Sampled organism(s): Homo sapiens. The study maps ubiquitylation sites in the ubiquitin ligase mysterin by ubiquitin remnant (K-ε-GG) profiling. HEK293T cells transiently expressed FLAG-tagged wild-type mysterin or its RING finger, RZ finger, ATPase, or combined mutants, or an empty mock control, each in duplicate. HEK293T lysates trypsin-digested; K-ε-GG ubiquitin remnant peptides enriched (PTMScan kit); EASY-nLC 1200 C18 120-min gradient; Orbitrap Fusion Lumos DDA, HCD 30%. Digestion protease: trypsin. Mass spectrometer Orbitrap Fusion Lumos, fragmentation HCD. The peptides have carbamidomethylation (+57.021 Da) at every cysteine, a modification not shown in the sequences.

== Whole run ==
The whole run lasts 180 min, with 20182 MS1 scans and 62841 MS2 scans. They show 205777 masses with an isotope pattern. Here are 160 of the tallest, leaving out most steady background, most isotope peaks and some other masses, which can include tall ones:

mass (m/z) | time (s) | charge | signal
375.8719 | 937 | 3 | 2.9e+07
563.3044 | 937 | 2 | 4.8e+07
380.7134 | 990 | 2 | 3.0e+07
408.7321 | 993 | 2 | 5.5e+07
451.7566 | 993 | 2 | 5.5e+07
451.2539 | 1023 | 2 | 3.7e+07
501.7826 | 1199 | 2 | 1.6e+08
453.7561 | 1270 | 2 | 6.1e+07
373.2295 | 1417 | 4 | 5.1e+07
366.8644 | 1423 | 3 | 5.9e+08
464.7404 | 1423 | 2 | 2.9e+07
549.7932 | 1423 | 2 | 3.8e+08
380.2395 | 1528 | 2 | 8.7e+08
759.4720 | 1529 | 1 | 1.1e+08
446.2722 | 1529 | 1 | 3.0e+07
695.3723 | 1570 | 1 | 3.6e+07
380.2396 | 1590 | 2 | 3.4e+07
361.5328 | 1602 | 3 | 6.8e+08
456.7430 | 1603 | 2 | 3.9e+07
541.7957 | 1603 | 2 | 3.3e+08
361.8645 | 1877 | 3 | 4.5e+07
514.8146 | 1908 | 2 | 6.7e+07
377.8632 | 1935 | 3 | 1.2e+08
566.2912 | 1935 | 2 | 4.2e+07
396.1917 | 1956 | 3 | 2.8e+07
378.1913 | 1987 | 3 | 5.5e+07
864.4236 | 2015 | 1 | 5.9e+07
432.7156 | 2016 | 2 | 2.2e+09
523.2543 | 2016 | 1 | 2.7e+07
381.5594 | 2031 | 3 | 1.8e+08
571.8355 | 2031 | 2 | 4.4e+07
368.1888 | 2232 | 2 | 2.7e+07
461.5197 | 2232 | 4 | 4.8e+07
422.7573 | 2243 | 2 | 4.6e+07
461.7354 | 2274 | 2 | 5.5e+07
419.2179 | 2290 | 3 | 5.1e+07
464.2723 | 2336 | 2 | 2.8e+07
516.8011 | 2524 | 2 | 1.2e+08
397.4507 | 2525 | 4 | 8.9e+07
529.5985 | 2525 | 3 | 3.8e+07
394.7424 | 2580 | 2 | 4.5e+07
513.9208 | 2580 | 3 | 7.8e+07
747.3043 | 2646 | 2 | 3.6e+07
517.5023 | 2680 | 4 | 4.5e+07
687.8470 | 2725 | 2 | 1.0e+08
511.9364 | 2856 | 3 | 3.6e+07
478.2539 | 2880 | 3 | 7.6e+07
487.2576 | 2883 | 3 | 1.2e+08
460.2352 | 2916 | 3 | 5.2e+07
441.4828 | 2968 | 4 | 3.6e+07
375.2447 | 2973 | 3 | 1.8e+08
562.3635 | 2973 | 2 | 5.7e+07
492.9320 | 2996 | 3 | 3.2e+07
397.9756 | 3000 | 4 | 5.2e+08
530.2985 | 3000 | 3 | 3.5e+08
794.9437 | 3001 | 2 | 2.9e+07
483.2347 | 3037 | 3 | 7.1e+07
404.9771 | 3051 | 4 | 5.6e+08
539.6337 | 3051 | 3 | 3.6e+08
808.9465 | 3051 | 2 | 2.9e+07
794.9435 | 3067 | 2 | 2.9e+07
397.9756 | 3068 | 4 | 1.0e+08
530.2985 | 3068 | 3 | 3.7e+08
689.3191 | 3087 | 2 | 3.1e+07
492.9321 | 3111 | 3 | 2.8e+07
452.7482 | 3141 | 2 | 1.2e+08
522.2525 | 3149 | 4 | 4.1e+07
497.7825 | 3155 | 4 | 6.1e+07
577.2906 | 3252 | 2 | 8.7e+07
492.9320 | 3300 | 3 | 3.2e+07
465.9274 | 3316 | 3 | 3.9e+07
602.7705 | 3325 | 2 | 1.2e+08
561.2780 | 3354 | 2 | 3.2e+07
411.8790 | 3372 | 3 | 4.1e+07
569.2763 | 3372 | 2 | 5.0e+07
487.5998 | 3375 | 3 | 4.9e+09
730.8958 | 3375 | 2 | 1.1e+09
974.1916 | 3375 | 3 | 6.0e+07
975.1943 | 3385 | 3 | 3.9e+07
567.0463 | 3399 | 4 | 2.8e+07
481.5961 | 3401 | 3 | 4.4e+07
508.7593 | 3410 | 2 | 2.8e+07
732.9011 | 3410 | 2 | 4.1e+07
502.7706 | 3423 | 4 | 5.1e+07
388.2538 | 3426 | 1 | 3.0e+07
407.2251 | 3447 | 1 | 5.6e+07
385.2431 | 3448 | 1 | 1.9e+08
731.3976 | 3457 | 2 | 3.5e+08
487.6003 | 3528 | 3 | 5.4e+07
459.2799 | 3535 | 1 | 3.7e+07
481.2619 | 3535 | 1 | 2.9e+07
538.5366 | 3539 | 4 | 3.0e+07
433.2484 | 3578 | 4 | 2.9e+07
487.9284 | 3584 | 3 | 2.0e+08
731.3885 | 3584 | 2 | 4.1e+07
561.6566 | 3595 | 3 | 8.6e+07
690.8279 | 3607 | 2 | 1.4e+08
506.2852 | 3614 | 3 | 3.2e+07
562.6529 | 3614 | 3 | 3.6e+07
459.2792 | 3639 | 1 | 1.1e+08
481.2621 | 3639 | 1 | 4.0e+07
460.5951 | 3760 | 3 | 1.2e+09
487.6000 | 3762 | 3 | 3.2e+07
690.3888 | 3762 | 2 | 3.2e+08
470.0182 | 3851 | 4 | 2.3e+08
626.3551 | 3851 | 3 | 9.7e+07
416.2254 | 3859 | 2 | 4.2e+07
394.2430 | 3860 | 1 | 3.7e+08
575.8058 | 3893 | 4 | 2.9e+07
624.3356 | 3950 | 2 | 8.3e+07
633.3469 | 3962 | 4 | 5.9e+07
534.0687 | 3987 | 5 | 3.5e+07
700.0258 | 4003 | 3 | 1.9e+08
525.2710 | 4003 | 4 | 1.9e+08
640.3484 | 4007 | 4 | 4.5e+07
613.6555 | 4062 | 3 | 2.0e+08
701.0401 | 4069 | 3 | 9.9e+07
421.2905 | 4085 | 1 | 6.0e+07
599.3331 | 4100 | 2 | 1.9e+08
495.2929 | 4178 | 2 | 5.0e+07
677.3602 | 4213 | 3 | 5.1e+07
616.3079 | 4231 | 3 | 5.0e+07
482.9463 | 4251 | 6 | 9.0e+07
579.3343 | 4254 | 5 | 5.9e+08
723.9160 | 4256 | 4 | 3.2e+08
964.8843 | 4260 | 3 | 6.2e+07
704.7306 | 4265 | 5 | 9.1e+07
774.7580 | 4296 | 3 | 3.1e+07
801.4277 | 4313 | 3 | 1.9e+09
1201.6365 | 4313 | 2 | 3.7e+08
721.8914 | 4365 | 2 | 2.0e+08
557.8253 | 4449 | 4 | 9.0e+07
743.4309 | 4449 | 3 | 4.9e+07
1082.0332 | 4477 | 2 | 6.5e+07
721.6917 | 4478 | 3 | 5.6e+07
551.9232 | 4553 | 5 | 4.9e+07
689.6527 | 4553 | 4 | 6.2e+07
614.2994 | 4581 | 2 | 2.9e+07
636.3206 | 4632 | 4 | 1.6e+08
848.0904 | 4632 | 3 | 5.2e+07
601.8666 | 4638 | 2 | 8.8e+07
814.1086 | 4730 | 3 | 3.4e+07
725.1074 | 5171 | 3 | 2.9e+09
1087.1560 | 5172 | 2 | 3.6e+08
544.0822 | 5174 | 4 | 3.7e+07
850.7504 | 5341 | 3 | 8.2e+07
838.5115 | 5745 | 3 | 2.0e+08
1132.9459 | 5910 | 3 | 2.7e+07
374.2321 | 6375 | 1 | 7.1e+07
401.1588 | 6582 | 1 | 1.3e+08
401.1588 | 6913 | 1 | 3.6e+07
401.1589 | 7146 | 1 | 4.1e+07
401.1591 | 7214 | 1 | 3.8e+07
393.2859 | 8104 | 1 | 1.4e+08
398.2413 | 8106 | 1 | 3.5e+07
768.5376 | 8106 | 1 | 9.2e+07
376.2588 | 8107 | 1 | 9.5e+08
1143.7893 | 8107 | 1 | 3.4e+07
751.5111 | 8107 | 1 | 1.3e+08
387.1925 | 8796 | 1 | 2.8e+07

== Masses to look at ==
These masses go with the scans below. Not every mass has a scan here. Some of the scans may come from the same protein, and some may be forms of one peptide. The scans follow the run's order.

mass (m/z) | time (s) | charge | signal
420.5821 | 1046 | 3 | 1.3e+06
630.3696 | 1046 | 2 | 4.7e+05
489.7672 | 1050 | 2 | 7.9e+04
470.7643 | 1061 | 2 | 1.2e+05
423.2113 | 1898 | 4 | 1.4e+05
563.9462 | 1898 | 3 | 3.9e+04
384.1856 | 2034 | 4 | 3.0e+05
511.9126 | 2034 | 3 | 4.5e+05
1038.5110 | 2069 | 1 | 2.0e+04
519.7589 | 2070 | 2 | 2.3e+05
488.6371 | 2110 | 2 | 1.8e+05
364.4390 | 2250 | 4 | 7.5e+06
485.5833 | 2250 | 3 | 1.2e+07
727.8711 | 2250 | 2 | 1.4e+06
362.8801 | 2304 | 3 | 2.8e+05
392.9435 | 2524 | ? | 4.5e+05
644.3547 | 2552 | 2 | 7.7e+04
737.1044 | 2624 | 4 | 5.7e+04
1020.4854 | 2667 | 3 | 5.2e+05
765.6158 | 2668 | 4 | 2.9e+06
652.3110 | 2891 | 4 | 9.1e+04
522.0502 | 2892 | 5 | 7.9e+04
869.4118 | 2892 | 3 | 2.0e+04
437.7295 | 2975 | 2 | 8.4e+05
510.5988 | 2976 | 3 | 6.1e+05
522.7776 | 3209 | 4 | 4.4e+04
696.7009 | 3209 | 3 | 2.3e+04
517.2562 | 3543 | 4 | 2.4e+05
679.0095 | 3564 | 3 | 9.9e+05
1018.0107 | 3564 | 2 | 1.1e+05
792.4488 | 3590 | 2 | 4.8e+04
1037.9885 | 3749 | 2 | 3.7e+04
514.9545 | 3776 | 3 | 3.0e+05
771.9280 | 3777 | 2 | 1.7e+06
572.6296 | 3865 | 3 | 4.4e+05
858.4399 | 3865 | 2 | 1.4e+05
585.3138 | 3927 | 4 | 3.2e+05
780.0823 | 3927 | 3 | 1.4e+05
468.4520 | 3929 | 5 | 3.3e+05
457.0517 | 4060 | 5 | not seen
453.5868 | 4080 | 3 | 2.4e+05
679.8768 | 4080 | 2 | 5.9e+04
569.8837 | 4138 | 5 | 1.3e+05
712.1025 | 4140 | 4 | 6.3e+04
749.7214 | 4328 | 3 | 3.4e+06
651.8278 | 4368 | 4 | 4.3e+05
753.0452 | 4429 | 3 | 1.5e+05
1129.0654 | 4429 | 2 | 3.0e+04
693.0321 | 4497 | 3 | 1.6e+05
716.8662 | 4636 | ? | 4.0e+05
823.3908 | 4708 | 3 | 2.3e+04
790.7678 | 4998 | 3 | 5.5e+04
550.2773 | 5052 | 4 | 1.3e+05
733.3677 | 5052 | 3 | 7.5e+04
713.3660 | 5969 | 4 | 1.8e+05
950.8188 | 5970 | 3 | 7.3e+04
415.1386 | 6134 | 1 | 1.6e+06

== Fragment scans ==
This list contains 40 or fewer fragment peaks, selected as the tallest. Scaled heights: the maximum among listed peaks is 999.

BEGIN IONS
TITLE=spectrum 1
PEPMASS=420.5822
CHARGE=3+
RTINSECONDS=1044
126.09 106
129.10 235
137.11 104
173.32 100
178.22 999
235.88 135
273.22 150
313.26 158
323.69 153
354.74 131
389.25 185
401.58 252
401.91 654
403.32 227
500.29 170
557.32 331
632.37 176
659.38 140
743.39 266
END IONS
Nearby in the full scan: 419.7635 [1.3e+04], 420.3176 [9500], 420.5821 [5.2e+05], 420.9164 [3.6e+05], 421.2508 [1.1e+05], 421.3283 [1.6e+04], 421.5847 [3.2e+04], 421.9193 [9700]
Best hit: KLDSLGKEKNK (90%)
Source protein: Rho GTPase-activating protein 6 (ARHGAP6, O43182)
Peak labels:
y1-H2O: 129.10
y5^2: 323.69
y3: 389.25
b9^2: 500.29
b5: 557.32

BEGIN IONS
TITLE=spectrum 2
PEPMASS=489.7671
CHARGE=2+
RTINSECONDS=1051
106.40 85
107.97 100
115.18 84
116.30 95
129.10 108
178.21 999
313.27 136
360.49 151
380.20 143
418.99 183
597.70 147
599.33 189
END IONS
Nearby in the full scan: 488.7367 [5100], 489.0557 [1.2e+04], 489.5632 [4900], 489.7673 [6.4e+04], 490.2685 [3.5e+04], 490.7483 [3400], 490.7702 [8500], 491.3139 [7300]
Best hit: K[+114.0429]HPHFAK (60%)
Source protein: Hexokinase-2 (HK2, P52789), if the peptide is right
Peak labels:
y1-H2O: 129.10
b2: 380.20
y5: 599.33

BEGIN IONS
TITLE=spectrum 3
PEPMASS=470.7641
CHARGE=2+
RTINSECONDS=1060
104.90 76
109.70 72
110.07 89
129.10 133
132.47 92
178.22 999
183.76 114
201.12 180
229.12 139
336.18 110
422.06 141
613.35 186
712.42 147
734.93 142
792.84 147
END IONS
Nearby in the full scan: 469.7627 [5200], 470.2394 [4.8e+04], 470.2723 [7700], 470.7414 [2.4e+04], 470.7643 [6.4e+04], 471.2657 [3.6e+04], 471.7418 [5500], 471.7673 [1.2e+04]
Best hit: DLVHSNKK (70%)
Source protein: Thyroid hormone receptor-associated protein 3 (THRAP3, Q9Y2W1), if the peptide is right
Peak labels:
imm(H): 110.07
y1-H2O: 129.10
a2: 201.12
b2: 229.12
y5: 613.35
y6: 712.42

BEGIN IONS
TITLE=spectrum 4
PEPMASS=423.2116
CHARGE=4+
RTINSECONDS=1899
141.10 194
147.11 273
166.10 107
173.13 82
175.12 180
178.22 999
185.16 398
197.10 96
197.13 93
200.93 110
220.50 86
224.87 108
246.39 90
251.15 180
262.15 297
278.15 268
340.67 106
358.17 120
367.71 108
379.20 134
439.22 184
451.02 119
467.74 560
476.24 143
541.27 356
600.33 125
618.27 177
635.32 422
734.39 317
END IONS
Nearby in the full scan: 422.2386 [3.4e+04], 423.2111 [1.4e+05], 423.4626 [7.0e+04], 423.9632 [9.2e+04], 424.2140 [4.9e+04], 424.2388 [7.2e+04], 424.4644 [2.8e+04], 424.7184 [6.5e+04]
Best hit: IHQETFGK[+114.0429]SGCRR (99%)
Source protein: Splicing factor 3B subunit 3 (SF3B3, Q15393)
Peak labels:
y1: 175.12
b2: 251.15
b3: 379.20
y6^2: 439.22
y7^2: 467.74
y8^2: 541.27
y5-NH3: 618.27

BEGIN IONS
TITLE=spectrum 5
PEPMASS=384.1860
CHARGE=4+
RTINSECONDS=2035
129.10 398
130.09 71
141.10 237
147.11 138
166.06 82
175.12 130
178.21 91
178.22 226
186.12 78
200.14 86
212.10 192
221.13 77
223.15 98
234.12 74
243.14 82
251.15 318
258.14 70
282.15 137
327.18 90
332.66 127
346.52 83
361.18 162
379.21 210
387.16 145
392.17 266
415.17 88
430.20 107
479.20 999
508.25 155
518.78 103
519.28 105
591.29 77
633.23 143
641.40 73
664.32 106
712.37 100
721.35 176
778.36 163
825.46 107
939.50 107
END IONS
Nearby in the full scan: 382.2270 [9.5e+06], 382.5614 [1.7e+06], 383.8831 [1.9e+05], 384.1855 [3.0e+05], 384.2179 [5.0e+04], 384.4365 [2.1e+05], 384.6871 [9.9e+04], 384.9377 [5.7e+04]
Against scan 4, this peptide measures about 156.10 Da lighter. The peaks in common include scan 4's b2, b3 and y1. Shifted by that mass, divided by the ion's charge: scan 4's y6^2 to 361.18 (y5^2 here).
Best hit: IHQETFGK[+114.0429]SGCR (99%)
Source protein: Splicing factor 3B subunit 3 (SF3B3, Q15393)
Peak labels:
y1: 175.12
a2: 223.15
b2: 251.15
y5^2: 361.18
b3: 379.21
y3: 392.17
y4: 479.20
b4: 508.25
b5-H2O: 591.29
y5: 721.35
y6: 778.36

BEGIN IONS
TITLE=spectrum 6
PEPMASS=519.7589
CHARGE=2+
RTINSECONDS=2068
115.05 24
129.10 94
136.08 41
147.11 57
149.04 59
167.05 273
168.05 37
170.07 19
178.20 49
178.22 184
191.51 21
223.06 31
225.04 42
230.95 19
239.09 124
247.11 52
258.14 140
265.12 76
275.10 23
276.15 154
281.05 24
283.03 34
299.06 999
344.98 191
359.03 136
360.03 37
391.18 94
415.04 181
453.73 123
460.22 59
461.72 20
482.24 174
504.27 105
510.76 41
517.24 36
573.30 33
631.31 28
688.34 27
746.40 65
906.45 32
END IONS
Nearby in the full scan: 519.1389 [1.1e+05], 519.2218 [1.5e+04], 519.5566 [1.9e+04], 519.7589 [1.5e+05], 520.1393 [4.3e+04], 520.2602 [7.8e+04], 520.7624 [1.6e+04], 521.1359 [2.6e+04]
Best hit: EYK[+114.0429]IDEK (99%)
Source protein: UV excision repair protein RAD23 homolog B (RAD23B, P54727)
Peak labels:
y1-H2O: 129.10
imm(Y): 136.08
y1: 147.11
y2-H2O: 258.14
a2: 265.12
b2-H2O: 275.10
y2: 276.15
y3: 391.18
y4: 504.27
p-H2O^2: 510.76
b3-H2O: 517.24
b4-NH3: 631.31
y5: 746.40

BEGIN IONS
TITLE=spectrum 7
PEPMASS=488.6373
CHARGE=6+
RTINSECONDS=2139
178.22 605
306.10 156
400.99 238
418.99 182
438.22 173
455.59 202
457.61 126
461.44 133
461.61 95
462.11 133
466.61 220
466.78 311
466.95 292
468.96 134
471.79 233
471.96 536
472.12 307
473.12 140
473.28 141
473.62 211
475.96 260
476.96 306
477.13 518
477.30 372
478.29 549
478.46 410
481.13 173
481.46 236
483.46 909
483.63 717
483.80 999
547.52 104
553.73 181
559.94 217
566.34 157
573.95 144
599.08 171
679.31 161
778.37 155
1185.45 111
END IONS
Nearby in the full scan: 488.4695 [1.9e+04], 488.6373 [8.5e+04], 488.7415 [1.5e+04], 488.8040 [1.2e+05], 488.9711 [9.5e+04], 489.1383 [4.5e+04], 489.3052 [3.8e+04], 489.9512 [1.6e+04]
Best hit: unknown

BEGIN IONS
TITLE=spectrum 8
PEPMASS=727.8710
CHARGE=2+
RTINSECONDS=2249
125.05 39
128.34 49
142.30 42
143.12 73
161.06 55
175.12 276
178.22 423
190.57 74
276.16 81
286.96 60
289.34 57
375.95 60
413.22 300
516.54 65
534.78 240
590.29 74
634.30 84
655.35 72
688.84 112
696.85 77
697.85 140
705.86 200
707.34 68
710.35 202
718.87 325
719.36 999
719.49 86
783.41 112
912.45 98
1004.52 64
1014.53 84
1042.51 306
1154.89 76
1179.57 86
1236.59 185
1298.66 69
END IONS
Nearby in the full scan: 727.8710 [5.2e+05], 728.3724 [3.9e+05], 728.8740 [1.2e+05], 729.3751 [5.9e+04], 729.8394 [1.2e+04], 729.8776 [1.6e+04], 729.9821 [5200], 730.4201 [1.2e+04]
Best hit: GLSEREQLEHTR (99%)
Source protein: Chromodomain-helicase-DNA-binding protein 1 (CHD1, O14646)
Peak labels:
a2: 143.12
y1: 175.12
y2: 276.16
y3: 413.22
y8^2: 534.78
b10^2: 590.29
y10-NH3^2: 634.30
y5: 655.35
p-H2O^2: 718.87
p-NH3^2: 719.36
y6: 783.41
y7: 912.45
b9: 1042.51
b10: 1179.57

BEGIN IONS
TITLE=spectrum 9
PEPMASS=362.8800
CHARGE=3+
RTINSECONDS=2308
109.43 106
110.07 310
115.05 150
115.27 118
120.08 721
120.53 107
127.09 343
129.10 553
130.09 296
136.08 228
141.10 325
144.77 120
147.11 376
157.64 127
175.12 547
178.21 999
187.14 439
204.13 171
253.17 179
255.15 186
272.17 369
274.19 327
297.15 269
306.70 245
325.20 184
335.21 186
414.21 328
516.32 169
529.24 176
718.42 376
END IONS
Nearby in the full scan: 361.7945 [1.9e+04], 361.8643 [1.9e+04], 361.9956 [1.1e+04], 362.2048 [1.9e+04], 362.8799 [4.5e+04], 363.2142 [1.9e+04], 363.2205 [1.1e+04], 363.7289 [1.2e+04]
Best hit: unidentified

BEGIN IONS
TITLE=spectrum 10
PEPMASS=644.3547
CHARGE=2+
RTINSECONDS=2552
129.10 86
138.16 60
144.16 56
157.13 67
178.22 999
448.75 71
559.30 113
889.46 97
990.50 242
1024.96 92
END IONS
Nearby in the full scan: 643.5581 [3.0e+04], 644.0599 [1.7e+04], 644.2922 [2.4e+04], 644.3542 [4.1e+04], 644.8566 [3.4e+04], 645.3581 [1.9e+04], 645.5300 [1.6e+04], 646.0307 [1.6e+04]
Best hit: AIITDSVK[+114.0429]NGR (60%)
Source protein: Importin-9 (IPO9, Q96P70), if the peptide is right
Peak labels:
a2: 157.13
y7: 889.46
y8: 990.50

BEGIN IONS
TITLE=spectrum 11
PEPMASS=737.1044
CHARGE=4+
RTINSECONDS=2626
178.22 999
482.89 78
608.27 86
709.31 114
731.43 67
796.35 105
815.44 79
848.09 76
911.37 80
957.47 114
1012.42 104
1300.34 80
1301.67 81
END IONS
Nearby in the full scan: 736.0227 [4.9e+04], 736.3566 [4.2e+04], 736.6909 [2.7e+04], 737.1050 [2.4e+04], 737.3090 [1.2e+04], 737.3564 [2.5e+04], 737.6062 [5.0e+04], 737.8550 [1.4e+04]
Best hit: QEKPAEKPAETPVATSPTATDSTSGDSSR (60%)
Source protein: UV excision repair protein RAD23 homolog B (RAD23B, P54727), if the peptide is right
Peak labels:
y6: 608.27
y7: 709.31
y8: 796.35
y9: 911.37
y10: 1012.42

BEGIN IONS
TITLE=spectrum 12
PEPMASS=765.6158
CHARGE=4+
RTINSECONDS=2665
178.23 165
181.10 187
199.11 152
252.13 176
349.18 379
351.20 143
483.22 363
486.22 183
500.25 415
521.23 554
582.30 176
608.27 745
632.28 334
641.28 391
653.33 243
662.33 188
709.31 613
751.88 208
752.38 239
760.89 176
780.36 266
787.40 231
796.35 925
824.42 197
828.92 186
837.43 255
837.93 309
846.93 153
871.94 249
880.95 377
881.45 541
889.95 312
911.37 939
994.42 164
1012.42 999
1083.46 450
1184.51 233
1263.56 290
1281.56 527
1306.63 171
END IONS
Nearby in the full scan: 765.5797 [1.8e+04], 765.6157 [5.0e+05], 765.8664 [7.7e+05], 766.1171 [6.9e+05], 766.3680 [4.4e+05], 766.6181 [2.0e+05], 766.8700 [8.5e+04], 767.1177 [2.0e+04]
Best hit: QEK[+114.0429]PAEKPAETPVATSPTATDSTSGDSSR (90%)
Source protein: UV excision repair protein RAD23 homolog B (RAD23B, P54727)
Peak labels:
int TP-H2O: 181.10
int TP: 199.11
y3: 349.18
b3-NH3: 483.22
int PTATD: 486.22
b3: 500.25
y5: 521.23
y6: 608.27
y13-H2O^2: 632.28
y13^2: 641.28
b11-H2O^2: 653.33
b11^2: 662.33
y7: 709.31
b13-NH3^2: 751.88
b13-NH3^2 isotope: 752.38
b6-NH3: 780.36
b14-NH3^2: 787.40
y8: 796.35
b15-H2O^2: 837.43
b15-NH3^2: 837.93
b16-H2O^2: 880.95
b16-NH3^2: 881.45
b16^2: 889.95
y9: 911.37
y10-H2O: 994.42
y10: 1012.42
y11: 1083.46
y12: 1184.51
y13: 1281.56
b11-NH3: 1306.63

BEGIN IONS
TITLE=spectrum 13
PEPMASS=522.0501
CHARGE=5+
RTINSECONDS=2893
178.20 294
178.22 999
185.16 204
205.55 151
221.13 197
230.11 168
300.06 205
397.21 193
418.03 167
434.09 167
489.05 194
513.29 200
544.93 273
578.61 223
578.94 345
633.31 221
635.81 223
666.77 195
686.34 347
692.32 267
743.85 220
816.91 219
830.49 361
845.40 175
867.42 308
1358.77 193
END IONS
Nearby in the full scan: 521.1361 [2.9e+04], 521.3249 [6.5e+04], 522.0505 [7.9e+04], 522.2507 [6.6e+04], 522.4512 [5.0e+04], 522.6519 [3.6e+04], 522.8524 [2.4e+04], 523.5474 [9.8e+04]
Best hit: GAEHITTYTFNTHK[+114.0429]AQHTFCK (90%)
Source protein: Centromere protein V (CENPV, Q7Z7K6)
Peak labels:
a3: 230.11
y12^3: 544.93
y13^3: 578.61
y13^3 isotope: 578.94
y9^2: 635.81
y10^2: 686.34
y5: 692.32
y12^2: 816.91
y13^2: 867.42

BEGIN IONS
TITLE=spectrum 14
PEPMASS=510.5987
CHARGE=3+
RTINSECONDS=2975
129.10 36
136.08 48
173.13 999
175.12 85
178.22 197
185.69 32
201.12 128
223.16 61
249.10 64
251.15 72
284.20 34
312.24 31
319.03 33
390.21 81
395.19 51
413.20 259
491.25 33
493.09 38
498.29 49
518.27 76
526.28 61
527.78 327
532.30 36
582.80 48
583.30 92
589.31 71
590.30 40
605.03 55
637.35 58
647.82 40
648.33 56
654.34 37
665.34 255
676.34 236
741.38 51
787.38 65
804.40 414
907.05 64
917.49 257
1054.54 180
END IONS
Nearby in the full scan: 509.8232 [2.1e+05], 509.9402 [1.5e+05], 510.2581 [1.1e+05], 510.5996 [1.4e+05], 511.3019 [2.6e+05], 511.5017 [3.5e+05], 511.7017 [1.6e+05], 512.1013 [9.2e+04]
Best hit: SIFQHIQSAQSQR (99%)
Source protein: Thyroid hormone receptor-associated protein 3 (THRAP3, Q9Y2W1)
Peak labels:
a2: 173.13
y1: 175.12
b2: 201.12
int HI-CO: 223.16
int HI: 251.15
y3: 390.21
int FQH: 413.20
y4: 518.27
int IFQH: 526.28
y9^2: 527.78
y10-H2O^2: 582.80
y10-NH3^2: 583.30
y5: 589.31
y11^2: 665.34
y6: 676.34
y7-NH3: 787.38
y7: 804.40
y8: 917.49
y9: 1054.54

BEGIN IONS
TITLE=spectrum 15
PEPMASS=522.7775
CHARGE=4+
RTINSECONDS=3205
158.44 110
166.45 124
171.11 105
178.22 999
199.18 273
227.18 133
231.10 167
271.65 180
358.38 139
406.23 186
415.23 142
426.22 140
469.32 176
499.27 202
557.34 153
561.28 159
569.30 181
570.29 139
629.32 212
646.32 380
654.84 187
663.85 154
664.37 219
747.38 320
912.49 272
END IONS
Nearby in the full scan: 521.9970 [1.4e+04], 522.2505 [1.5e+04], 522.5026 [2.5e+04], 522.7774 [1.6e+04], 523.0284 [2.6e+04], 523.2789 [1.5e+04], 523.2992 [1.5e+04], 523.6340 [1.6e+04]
Best hit: LLK[+114.0429]GAEHITTYTFNTHK (90%)
Source protein: Centromere protein V (CENPV, Q7Z7K6)
Peak labels:
a2: 199.18
b2: 227.18
b3: 469.32
y4: 499.27
y5: 646.32
y6: 747.38

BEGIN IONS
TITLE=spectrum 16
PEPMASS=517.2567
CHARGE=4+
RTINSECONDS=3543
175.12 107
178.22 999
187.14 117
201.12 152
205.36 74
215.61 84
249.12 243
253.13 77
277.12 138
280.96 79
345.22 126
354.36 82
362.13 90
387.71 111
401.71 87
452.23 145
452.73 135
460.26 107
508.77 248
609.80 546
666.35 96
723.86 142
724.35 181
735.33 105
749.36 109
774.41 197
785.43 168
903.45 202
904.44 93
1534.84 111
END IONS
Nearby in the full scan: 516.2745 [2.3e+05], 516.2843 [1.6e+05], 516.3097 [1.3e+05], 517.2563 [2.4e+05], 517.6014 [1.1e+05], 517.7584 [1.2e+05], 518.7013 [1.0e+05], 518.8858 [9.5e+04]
Best hit: FETK[+114.0429]DISDIEGEKDGIR (99%)
Source protein: Hexokinase-2 (HK2, P52789)
Peak labels:
y1: 175.12
int IS: 201.12
a2: 249.12
b2: 277.12
y3: 345.22
y7^2: 387.71
y8^2: 452.23
y4: 460.26
y9^2: 508.77
y11^2: 609.80
y12^2: 666.35
y13^2: 723.86
b5: 735.33
y7: 774.41
y8: 903.45

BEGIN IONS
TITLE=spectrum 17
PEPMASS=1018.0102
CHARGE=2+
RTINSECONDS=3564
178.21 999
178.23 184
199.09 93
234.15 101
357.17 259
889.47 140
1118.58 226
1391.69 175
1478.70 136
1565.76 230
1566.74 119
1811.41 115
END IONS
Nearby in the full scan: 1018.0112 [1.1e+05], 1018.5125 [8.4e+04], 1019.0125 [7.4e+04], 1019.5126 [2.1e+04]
Best hit: LQDLSSCITQGK[+114.0429]DAAVSK (90%)
Source protein: Protein PML (PML, P29590)
Peak labels:
y2: 234.15
b3: 357.17
y8: 889.47
y10: 1118.58
y12: 1391.69
y13: 1478.70
y14: 1565.76

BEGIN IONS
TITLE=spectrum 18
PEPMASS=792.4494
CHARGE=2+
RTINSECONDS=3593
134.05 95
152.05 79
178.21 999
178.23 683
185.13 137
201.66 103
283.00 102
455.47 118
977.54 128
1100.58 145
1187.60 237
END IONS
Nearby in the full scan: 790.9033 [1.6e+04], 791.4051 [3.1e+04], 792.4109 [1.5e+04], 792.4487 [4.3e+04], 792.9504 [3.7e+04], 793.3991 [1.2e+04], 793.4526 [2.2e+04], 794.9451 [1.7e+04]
Best hit: LAVLSSSLTHWK[+114.0429]K (85%)
Source protein: Ragulator complex protein LAMTOR1 (LAMTOR1, Q6IAA8)
Peak labels:
b2: 185.13
y8: 1100.58
y9: 1187.60

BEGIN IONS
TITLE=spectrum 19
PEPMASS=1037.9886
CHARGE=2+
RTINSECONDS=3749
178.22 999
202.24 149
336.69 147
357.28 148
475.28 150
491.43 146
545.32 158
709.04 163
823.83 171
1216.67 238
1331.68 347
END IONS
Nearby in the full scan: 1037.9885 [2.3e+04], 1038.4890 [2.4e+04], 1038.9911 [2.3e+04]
Best hit: SDGGYTYDTSDLAAIK[+114.0429]QR (60%)
Source protein: Arginine--tRNA ligase, cytoplasmic (RARS1, P54136), if the peptide is right
Peak labels:
y3: 545.32
y10: 1216.67
y11: 1331.68

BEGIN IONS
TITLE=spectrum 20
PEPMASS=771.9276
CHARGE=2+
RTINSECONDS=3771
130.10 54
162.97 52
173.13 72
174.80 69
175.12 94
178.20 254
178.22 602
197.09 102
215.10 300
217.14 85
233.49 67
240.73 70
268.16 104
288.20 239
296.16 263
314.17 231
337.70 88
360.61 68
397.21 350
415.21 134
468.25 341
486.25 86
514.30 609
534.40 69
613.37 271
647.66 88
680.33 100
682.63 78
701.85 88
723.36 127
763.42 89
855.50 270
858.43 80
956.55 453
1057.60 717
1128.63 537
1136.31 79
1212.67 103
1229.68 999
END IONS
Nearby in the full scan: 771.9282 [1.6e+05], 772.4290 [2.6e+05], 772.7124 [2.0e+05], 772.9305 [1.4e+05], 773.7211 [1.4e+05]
Best hit: [+42.0106]-ATVTATTK[+114.0429]VPEIR (99%)
Source protein: RuvB-like 2 (RUVBL2, Q9Y230)
Peak labels:
y1: 175.12
b2-H2O: 197.09
b2: 215.10
y2: 288.20
b3-H2O: 296.16
b3: 314.17
b4-H2O: 397.21
b4: 415.21
b5-H2O: 468.25
b5: 486.25
y4: 514.30
y5: 613.37
p-NH3^2: 763.42
y6: 855.50
y7: 956.55
y8: 1057.60
y9: 1128.63
y10: 1229.68

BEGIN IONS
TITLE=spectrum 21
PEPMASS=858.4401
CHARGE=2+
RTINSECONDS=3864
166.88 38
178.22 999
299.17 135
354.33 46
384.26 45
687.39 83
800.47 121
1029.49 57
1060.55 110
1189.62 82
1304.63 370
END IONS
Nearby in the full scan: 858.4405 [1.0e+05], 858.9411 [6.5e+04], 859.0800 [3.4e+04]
Best hit: LANIDEEMLQK[+114.0429]AAR (90%)
Source protein: Arginine--tRNA ligase, cytoplasmic (RARS1, P54136)
Peak labels:
b3: 299.17
y5: 687.39
y6: 800.47
b9: 1029.49
y8: 1060.55
y9: 1189.62
y10: 1304.63

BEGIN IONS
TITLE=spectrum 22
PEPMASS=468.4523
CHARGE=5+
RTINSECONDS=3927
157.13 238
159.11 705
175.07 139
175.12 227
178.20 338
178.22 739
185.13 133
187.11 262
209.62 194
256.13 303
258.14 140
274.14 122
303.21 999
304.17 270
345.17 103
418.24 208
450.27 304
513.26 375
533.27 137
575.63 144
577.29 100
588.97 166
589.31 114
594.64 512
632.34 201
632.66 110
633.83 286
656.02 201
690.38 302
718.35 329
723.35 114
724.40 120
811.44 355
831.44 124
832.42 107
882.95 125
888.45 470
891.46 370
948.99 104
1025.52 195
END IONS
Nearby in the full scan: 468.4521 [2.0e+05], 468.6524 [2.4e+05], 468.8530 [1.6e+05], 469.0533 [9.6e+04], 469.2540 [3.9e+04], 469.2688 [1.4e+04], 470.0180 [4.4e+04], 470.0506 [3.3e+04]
Best hit: VSSVALCK[+114.0429]LLQHGINADDKR (99%)
Source protein: Importin-9 (IPO9, Q96P70)
Peak labels:
int AL-CO: 157.13
a2: 159.11
int SS: 175.07
y1: 175.12
int AL: 185.13
b2: 187.11
y3^2: 209.62
b3-H2O: 256.13
int SVA: 258.14
b3: 274.14
y2: 303.21
y3: 418.24
y9^2: 513.26
y4: 533.27
y10^2: 577.29
y14^3: 594.64
y15^3: 632.34
y11^2: 633.83
y16^3: 656.02
y12^2: 690.38
y6: 718.35
y13^2: 811.44
y7: 831.44
y14-NH3^2: 882.95
y8: 888.45
y14^2: 891.46
y9: 1025.52

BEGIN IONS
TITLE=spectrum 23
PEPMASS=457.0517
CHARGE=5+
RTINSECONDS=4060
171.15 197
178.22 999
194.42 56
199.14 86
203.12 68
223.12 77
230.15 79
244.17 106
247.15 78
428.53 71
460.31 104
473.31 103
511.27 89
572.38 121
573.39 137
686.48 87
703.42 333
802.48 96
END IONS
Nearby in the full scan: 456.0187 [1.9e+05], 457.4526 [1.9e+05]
Best hit: EYK[+114.0429]IDEKNFVVVMVTKPK (45%); or EYKIDEK[+114.0429]NFVVVMVTKPK (45%)
The peaks do not settle the modification site.
Source protein: UV excision repair protein RAD23 homolog B (RAD23B, P54727)
Peak labels for the first candidate:
y2: 244.17
y4: 473.31
y5: 572.38
y6: 703.42
y7: 802.48

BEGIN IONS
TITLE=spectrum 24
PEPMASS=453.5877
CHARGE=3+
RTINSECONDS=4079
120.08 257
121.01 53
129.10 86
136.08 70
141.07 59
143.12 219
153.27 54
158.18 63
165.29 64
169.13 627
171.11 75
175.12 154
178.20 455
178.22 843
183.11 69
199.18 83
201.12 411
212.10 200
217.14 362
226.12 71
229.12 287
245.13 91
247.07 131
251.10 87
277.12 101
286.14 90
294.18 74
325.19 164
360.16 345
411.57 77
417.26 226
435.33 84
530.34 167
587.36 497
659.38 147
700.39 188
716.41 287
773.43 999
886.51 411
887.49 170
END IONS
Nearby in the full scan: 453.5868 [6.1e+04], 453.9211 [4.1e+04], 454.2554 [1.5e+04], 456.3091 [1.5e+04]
Best hit: LMDLLGEGLK[+114.0429]R (99%)
Source protein: Arginine--tRNA ligase, cytoplasmic (RARS1, P54136)
Peak labels:
int LG-CO: 143.12
int LG: 171.11
y1: 175.12
int DL-CO: 201.12
a2: 217.14
int DL: 229.12
b2: 245.13
int MD: 247.07
y4^2: 294.18
b3: 360.16
y2: 417.26
y3: 530.34
y4: 587.36
y5: 716.41
y6: 773.43
y7: 886.51

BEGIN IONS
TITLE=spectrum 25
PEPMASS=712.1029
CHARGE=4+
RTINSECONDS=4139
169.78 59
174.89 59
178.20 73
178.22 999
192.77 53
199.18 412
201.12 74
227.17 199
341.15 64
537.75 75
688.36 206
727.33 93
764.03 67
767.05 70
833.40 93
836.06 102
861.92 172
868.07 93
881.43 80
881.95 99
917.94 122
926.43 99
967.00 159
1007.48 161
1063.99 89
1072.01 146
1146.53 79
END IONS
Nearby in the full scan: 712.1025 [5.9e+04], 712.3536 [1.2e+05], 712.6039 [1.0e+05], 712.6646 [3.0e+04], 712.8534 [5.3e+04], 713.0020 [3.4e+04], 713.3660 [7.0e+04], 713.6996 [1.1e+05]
Best hit: LLLDTFEYQGLVK[+114.0429]HTGGCHCGAVR (90%)
Source protein: Centromere protein V (CENPV, Q7Z7K6)
Peak labels:
a2: 199.18
b2: 227.17
y12^2: 727.33
y19^3: 764.03
y14^2: 833.40
y21^3: 836.06
y15^2: 861.92
y17^2: 1007.48
y18^2: 1072.01

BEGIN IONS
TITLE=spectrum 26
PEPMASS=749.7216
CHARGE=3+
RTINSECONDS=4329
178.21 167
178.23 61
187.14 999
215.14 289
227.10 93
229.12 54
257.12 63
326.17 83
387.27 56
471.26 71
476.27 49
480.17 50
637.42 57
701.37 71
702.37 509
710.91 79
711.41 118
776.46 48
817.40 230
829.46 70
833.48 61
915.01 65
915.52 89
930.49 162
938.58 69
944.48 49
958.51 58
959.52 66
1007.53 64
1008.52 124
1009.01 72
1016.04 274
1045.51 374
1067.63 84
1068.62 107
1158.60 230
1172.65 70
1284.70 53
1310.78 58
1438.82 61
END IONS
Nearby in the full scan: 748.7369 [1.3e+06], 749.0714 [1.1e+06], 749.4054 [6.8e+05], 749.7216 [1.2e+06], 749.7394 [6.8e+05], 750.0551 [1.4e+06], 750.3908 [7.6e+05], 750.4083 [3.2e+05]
Best hit: TLQQQTFK[+114.0429]IDIDPEETVK (90%)
Source protein: UV excision repair protein RAD23 homolog B (RAD23B, P54727)
Peak labels:
a2: 187.14
b2: 215.14
int PE: 227.10
int ID: 229.12
int QQ: 257.12
b3-NH3: 326.17
b4: 471.26
y4: 476.27
y6: 702.37
y7: 817.40
y8: 930.49
y15-NH3^2: 944.48
y9: 1045.51
y10: 1158.60

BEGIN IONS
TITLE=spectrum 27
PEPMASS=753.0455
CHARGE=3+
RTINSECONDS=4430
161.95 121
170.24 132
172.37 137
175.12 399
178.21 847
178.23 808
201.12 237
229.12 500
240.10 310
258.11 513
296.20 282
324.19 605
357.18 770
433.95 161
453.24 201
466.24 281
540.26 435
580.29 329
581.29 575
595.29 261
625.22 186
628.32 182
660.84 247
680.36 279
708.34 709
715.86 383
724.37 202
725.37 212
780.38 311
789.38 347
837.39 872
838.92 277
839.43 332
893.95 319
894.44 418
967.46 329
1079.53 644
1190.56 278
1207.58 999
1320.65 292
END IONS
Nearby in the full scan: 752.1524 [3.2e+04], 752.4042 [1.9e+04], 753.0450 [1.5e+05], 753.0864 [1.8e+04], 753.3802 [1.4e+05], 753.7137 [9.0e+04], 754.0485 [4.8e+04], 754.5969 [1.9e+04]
Best hit: [-17.0265]-QLVEQVEQIQK[+114.0429]EQNYQR (99%)
Source protein: Transmembrane emp24 domain-containing protein 9 (TMED9, Q9BVK6)
Peak labels:
y1: 175.12
int VE-CO: 201.12
int VE: 229.12
int EQ-H2O: 240.10
int EQ: 258.11
a3: 296.20
b3: 324.19
int VEQ: 357.18
b4: 453.24
y3: 466.24
y7^2: 540.26
y4: 580.29
b5: 581.29
y8-H2O^2: 595.29
y9^2: 660.84
b6: 680.36
y5: 708.34
y10-H2O^2: 715.86
y11-H2O^2: 780.38
y11^2: 789.38
y6: 837.39
y12^2: 838.92
b13^2: 839.43
y13-H2O^2: 893.95
y13-NH3^2: 894.44
y14^2: 967.46
y7: 1079.53
y8-NH3: 1190.56
y8: 1207.58
y9: 1320.65

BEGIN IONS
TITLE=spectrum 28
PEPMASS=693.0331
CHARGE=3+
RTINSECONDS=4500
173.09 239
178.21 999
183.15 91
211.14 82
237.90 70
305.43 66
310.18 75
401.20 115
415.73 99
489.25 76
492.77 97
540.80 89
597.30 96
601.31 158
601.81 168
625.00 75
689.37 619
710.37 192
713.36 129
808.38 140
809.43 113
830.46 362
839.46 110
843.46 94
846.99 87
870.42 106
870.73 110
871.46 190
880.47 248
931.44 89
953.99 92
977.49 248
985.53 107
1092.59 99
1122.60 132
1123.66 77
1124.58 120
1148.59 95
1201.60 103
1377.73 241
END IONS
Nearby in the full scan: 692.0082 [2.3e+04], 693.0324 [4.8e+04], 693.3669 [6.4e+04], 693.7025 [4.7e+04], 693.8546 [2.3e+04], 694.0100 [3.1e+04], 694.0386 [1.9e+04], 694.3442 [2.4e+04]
Best hit: TALDLADPSAK[+114.0429]AVLTGEYK (99%)
Source protein: Poly [ADP-ribose] polymerase tankyrase-2 (TNKS2, Q9H2K2)
Peak labels:
b2: 173.09
y2: 310.18
b4: 401.20
y5: 597.30
y12^2: 689.37
y6: 710.37
y7: 809.43
y8: 880.47
y9: 1122.60
y12: 1377.73

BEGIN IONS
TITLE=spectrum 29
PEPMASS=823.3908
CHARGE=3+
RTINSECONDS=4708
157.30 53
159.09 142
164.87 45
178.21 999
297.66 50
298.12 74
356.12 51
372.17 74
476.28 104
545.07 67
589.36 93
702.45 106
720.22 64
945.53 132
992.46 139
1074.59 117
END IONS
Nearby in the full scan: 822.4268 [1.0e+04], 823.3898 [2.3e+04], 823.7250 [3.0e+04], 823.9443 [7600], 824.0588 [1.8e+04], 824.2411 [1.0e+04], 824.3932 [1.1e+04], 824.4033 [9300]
Best hit: WQGLPYSECSWEDGALISK[+114.0429]K (90%)
Source protein: Chromodomain-helicase-DNA-binding protein 1 (CHD1, O14646)
Peak labels:
imm(W): 159.09
b2-NH3: 298.12
b3: 372.17
y3: 476.28
y4: 589.36
y5: 702.45
y8: 945.53
y16^2: 992.46
y9: 1074.59

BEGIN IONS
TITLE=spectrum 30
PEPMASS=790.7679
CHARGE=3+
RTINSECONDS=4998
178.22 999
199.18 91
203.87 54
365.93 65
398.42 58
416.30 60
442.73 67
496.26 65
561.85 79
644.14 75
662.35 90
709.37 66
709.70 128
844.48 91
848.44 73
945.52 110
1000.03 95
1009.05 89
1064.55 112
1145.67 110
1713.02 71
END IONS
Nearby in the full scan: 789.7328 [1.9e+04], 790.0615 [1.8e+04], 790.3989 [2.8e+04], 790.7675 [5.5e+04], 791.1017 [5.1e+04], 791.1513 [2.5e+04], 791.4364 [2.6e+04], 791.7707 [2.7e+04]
Best hit: LLQQEEEIK[+114.0429]SLTAEIDRLK (60%)
Source protein: Arginine--tRNA ligase, cytoplasmic (RARS1, P54136), if the peptide is right
Peak labels:
a2: 199.18
y3: 416.30
y7: 844.48
y16-NH3^2: 1000.03
y10: 1145.67

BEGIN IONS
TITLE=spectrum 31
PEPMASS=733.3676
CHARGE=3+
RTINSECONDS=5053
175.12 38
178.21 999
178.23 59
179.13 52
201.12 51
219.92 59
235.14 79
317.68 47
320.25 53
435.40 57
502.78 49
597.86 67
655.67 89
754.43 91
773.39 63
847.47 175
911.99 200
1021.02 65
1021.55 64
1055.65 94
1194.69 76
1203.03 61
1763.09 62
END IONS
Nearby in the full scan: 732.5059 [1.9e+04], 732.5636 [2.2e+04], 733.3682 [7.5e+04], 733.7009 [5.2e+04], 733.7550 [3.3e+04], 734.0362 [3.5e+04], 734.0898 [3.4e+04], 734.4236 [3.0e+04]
Best hit: ASGCEGEDVVTLLK[+114.0429]EAIHR (90%)
Source protein: Hexokinase-2 (HK2, P52789)
Peak labels:
y1: 175.12
y9^2: 597.86
y12^2: 754.43
y14^2: 847.47
y15^2: 911.99
y9: 1194.69

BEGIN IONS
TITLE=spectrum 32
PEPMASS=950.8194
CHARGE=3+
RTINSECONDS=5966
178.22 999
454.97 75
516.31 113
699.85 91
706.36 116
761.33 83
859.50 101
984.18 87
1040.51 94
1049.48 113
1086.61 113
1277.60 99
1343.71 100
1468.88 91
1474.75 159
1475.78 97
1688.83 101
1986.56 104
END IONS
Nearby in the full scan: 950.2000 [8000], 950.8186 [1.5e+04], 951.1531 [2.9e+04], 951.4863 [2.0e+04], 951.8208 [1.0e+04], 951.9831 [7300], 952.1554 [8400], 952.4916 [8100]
Best hit: HVQNQVDEVIDVMQENITK[+114.0429]VIER (90%)
Source protein: Vesicle-associated membrane protein 4 (VAMP4, O75379)
Peak labels:
y4: 516.31
b6: 706.36
y6: 859.50
b9: 1049.48
y8: 1086.61
b11: 1277.60
y10: 1343.71
y11: 1474.75
y13: 1688.83

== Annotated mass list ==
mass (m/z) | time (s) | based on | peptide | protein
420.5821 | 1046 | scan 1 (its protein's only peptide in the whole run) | KLDSLGKEKNK | ARHGAP6 (rests on one peptide)
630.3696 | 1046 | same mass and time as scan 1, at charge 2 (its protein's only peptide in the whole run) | KLDSLGKEKNK | ARHGAP6 (rests on one peptide)
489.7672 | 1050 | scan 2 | K[+114.0429]HPHFAK (uncertain) | HK2, if the peptide is right
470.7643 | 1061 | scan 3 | DLVHSNKK (uncertain) | THRAP3, if the peptide is right
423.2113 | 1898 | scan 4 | IHQETFGK[+114.0429]SGCRR | SF3B3
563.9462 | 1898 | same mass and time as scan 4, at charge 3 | IHQETFGK[+114.0429]SGCRR | SF3B3
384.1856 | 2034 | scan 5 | IHQETFGK[+114.0429]SGCR | SF3B3
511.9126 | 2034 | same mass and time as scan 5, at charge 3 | IHQETFGK[+114.0429]SGCR | SF3B3
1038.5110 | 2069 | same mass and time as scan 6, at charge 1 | EYK[+114.0429]IDEK | RAD23B
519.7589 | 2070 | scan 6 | EYK[+114.0429]IDEK | RAD23B
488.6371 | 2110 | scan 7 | unlabelled | -
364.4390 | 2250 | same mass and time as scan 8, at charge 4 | GLSEREQLEHTR | CHD1
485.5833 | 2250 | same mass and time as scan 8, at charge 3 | GLSEREQLEHTR | CHD1
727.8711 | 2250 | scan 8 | GLSEREQLEHTR | CHD1
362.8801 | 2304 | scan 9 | unlabelled | -
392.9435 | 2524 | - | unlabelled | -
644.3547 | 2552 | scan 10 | AIITDSVK[+114.0429]NGR (uncertain) | IPO9, if the peptide is right
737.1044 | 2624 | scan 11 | QEKPAEKPAETPVATSPTATDSTSGDSSR (uncertain) | RAD23B, if the peptide is right
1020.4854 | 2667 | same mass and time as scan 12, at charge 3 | QEK[+114.0429]PAEKPAETPVATSPTATDSTSGDSSR | RAD23B
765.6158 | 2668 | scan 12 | QEK[+114.0429]PAEKPAETPVATSPTATDSTSGDSSR | RAD23B
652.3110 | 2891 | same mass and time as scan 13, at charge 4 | GAEHITTYTFNTHK[+114.0429]AQHTFCK | CENPV
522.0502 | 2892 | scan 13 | GAEHITTYTFNTHK[+114.0429]AQHTFCK | CENPV
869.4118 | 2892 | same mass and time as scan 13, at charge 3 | GAEHITTYTFNTHK[+114.0429]AQHTFCK | CENPV
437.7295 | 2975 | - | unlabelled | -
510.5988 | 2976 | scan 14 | SIFQHIQSAQSQR | THRAP3
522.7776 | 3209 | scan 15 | LLK[+114.0429]GAEHITTYTFNTHK | CENPV
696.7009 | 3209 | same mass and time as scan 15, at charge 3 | LLK[+114.0429]GAEHITTYTFNTHK | CENPV
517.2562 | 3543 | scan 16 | FETK[+114.0429]DISDIEGEKDGIR | HK2
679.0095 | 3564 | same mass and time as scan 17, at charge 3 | LQDLSSCITQGK[+114.0429]DAAVSK | PML
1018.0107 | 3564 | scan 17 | LQDLSSCITQGK[+114.0429]DAAVSK | PML
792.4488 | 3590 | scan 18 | LAVLSSSLTHWK[+114.0429]K | LAMTOR1
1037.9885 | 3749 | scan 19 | SDGGYTYDTSDLAAIK[+114.0429]QR (uncertain) | RARS1, if the peptide is right
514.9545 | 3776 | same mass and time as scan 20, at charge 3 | [+42.0106]-ATVTATTK[+114.0429]VPEIR | RUVBL2
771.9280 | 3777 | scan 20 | [+42.0106]-ATVTATTK[+114.0429]VPEIR | RUVBL2
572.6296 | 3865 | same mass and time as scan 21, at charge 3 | LANIDEEMLQK[+114.0429]AAR | RARS1
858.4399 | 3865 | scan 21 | LANIDEEMLQK[+114.0429]AAR | RARS1
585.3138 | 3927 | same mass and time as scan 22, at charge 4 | VSSVALCK[+114.0429]LLQHGINADDKR | IPO9
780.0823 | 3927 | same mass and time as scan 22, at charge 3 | VSSVALCK[+114.0429]LLQHGINADDKR | IPO9
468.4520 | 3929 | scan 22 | VSSVALCK[+114.0429]LLQHGINADDKR | IPO9
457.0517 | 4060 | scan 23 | EYK[+114.0429]IDEKNFVVVMVTKPK (site uncertain) | RAD23B
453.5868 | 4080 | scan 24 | LMDLLGEGLK[+114.0429]R | RARS1
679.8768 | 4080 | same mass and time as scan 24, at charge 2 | LMDLLGEGLK[+114.0429]R | RARS1
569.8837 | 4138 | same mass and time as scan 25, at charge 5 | LLLDTFEYQGLVK[+114.0429]HTGGCHCGAVR | CENPV
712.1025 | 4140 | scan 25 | LLLDTFEYQGLVK[+114.0429]HTGGCHCGAVR | CENPV
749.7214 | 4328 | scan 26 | TLQQQTFK[+114.0429]IDIDPEETVK | RAD23B
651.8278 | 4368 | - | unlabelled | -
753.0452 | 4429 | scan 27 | [-17.0265]-QLVEQVEQIQK[+114.0429]EQNYQR | TMED9
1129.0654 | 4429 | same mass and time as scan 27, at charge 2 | [-17.0265]-QLVEQVEQIQK[+114.0429]EQNYQR | TMED9
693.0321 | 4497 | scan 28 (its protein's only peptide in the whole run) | TALDLADPSAK[+114.0429]AVLTGEYK | TNKS2 (rests on one peptide)
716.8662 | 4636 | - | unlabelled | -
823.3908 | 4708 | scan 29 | WQGLPYSECSWEDGALISK[+114.0429]K | CHD1
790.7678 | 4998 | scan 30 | LLQQEEEIK[+114.0429]SLTAEIDRLK (uncertain) | RARS1, if the peptide is right
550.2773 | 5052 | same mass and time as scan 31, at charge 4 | ASGCEGEDVVTLLK[+114.0429]EAIHR | HK2
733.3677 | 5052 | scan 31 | ASGCEGEDVVTLLK[+114.0429]EAIHR | HK2
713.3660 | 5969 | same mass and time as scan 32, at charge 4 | HVQNQVDEVIDVMQENITK[+114.0429]VIER | VAMP4
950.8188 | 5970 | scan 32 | HVQNQVDEVIDVMQENITK[+114.0429]VIER | VAMP4
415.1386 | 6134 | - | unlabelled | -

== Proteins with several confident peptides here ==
- Scans 4 and 5: 2 peptides of Splicing factor 3B subunit 3 (SF3B3, Q15393). These scans cover residues 102-114 of its 1217 residues.
- Scans 6, 12, 23 and 26: 4 peptides of UV excision repair protein RAD23 homolog B (RAD23B, P54727). These scans cover residues 7-24, 61-78 and 145-173 of its 409 residues. Scan 11 may belong here too.
- Scans 8 and 29: 2 peptides of Chromodomain-helicase-DNA-binding protein 1 (CHD1, O14646). These scans cover residues 413-432 and 1437-1448 of its 1710 residues.
- Scans 13, 15 and 25: 3 peptides of Centromere protein V (CENPV, Q7Z7K6). These scans cover residues 135-158 and 194-217 of its 275 residues.
- Scans 16 and 31: 2 peptides of Hexokinase-2 (HK2, P52789). These scans cover residues 334-350 and 625-643 of its 917 residues. Scan 2 may belong here too.
- Scans 21 and 24: 2 peptides of Arginine--tRNA ligase, cytoplasmic (RARS1, P54136). These scans cover residues 462-472 and 547-560 of its 660 residues. Scans 19 and 30 may belong here too.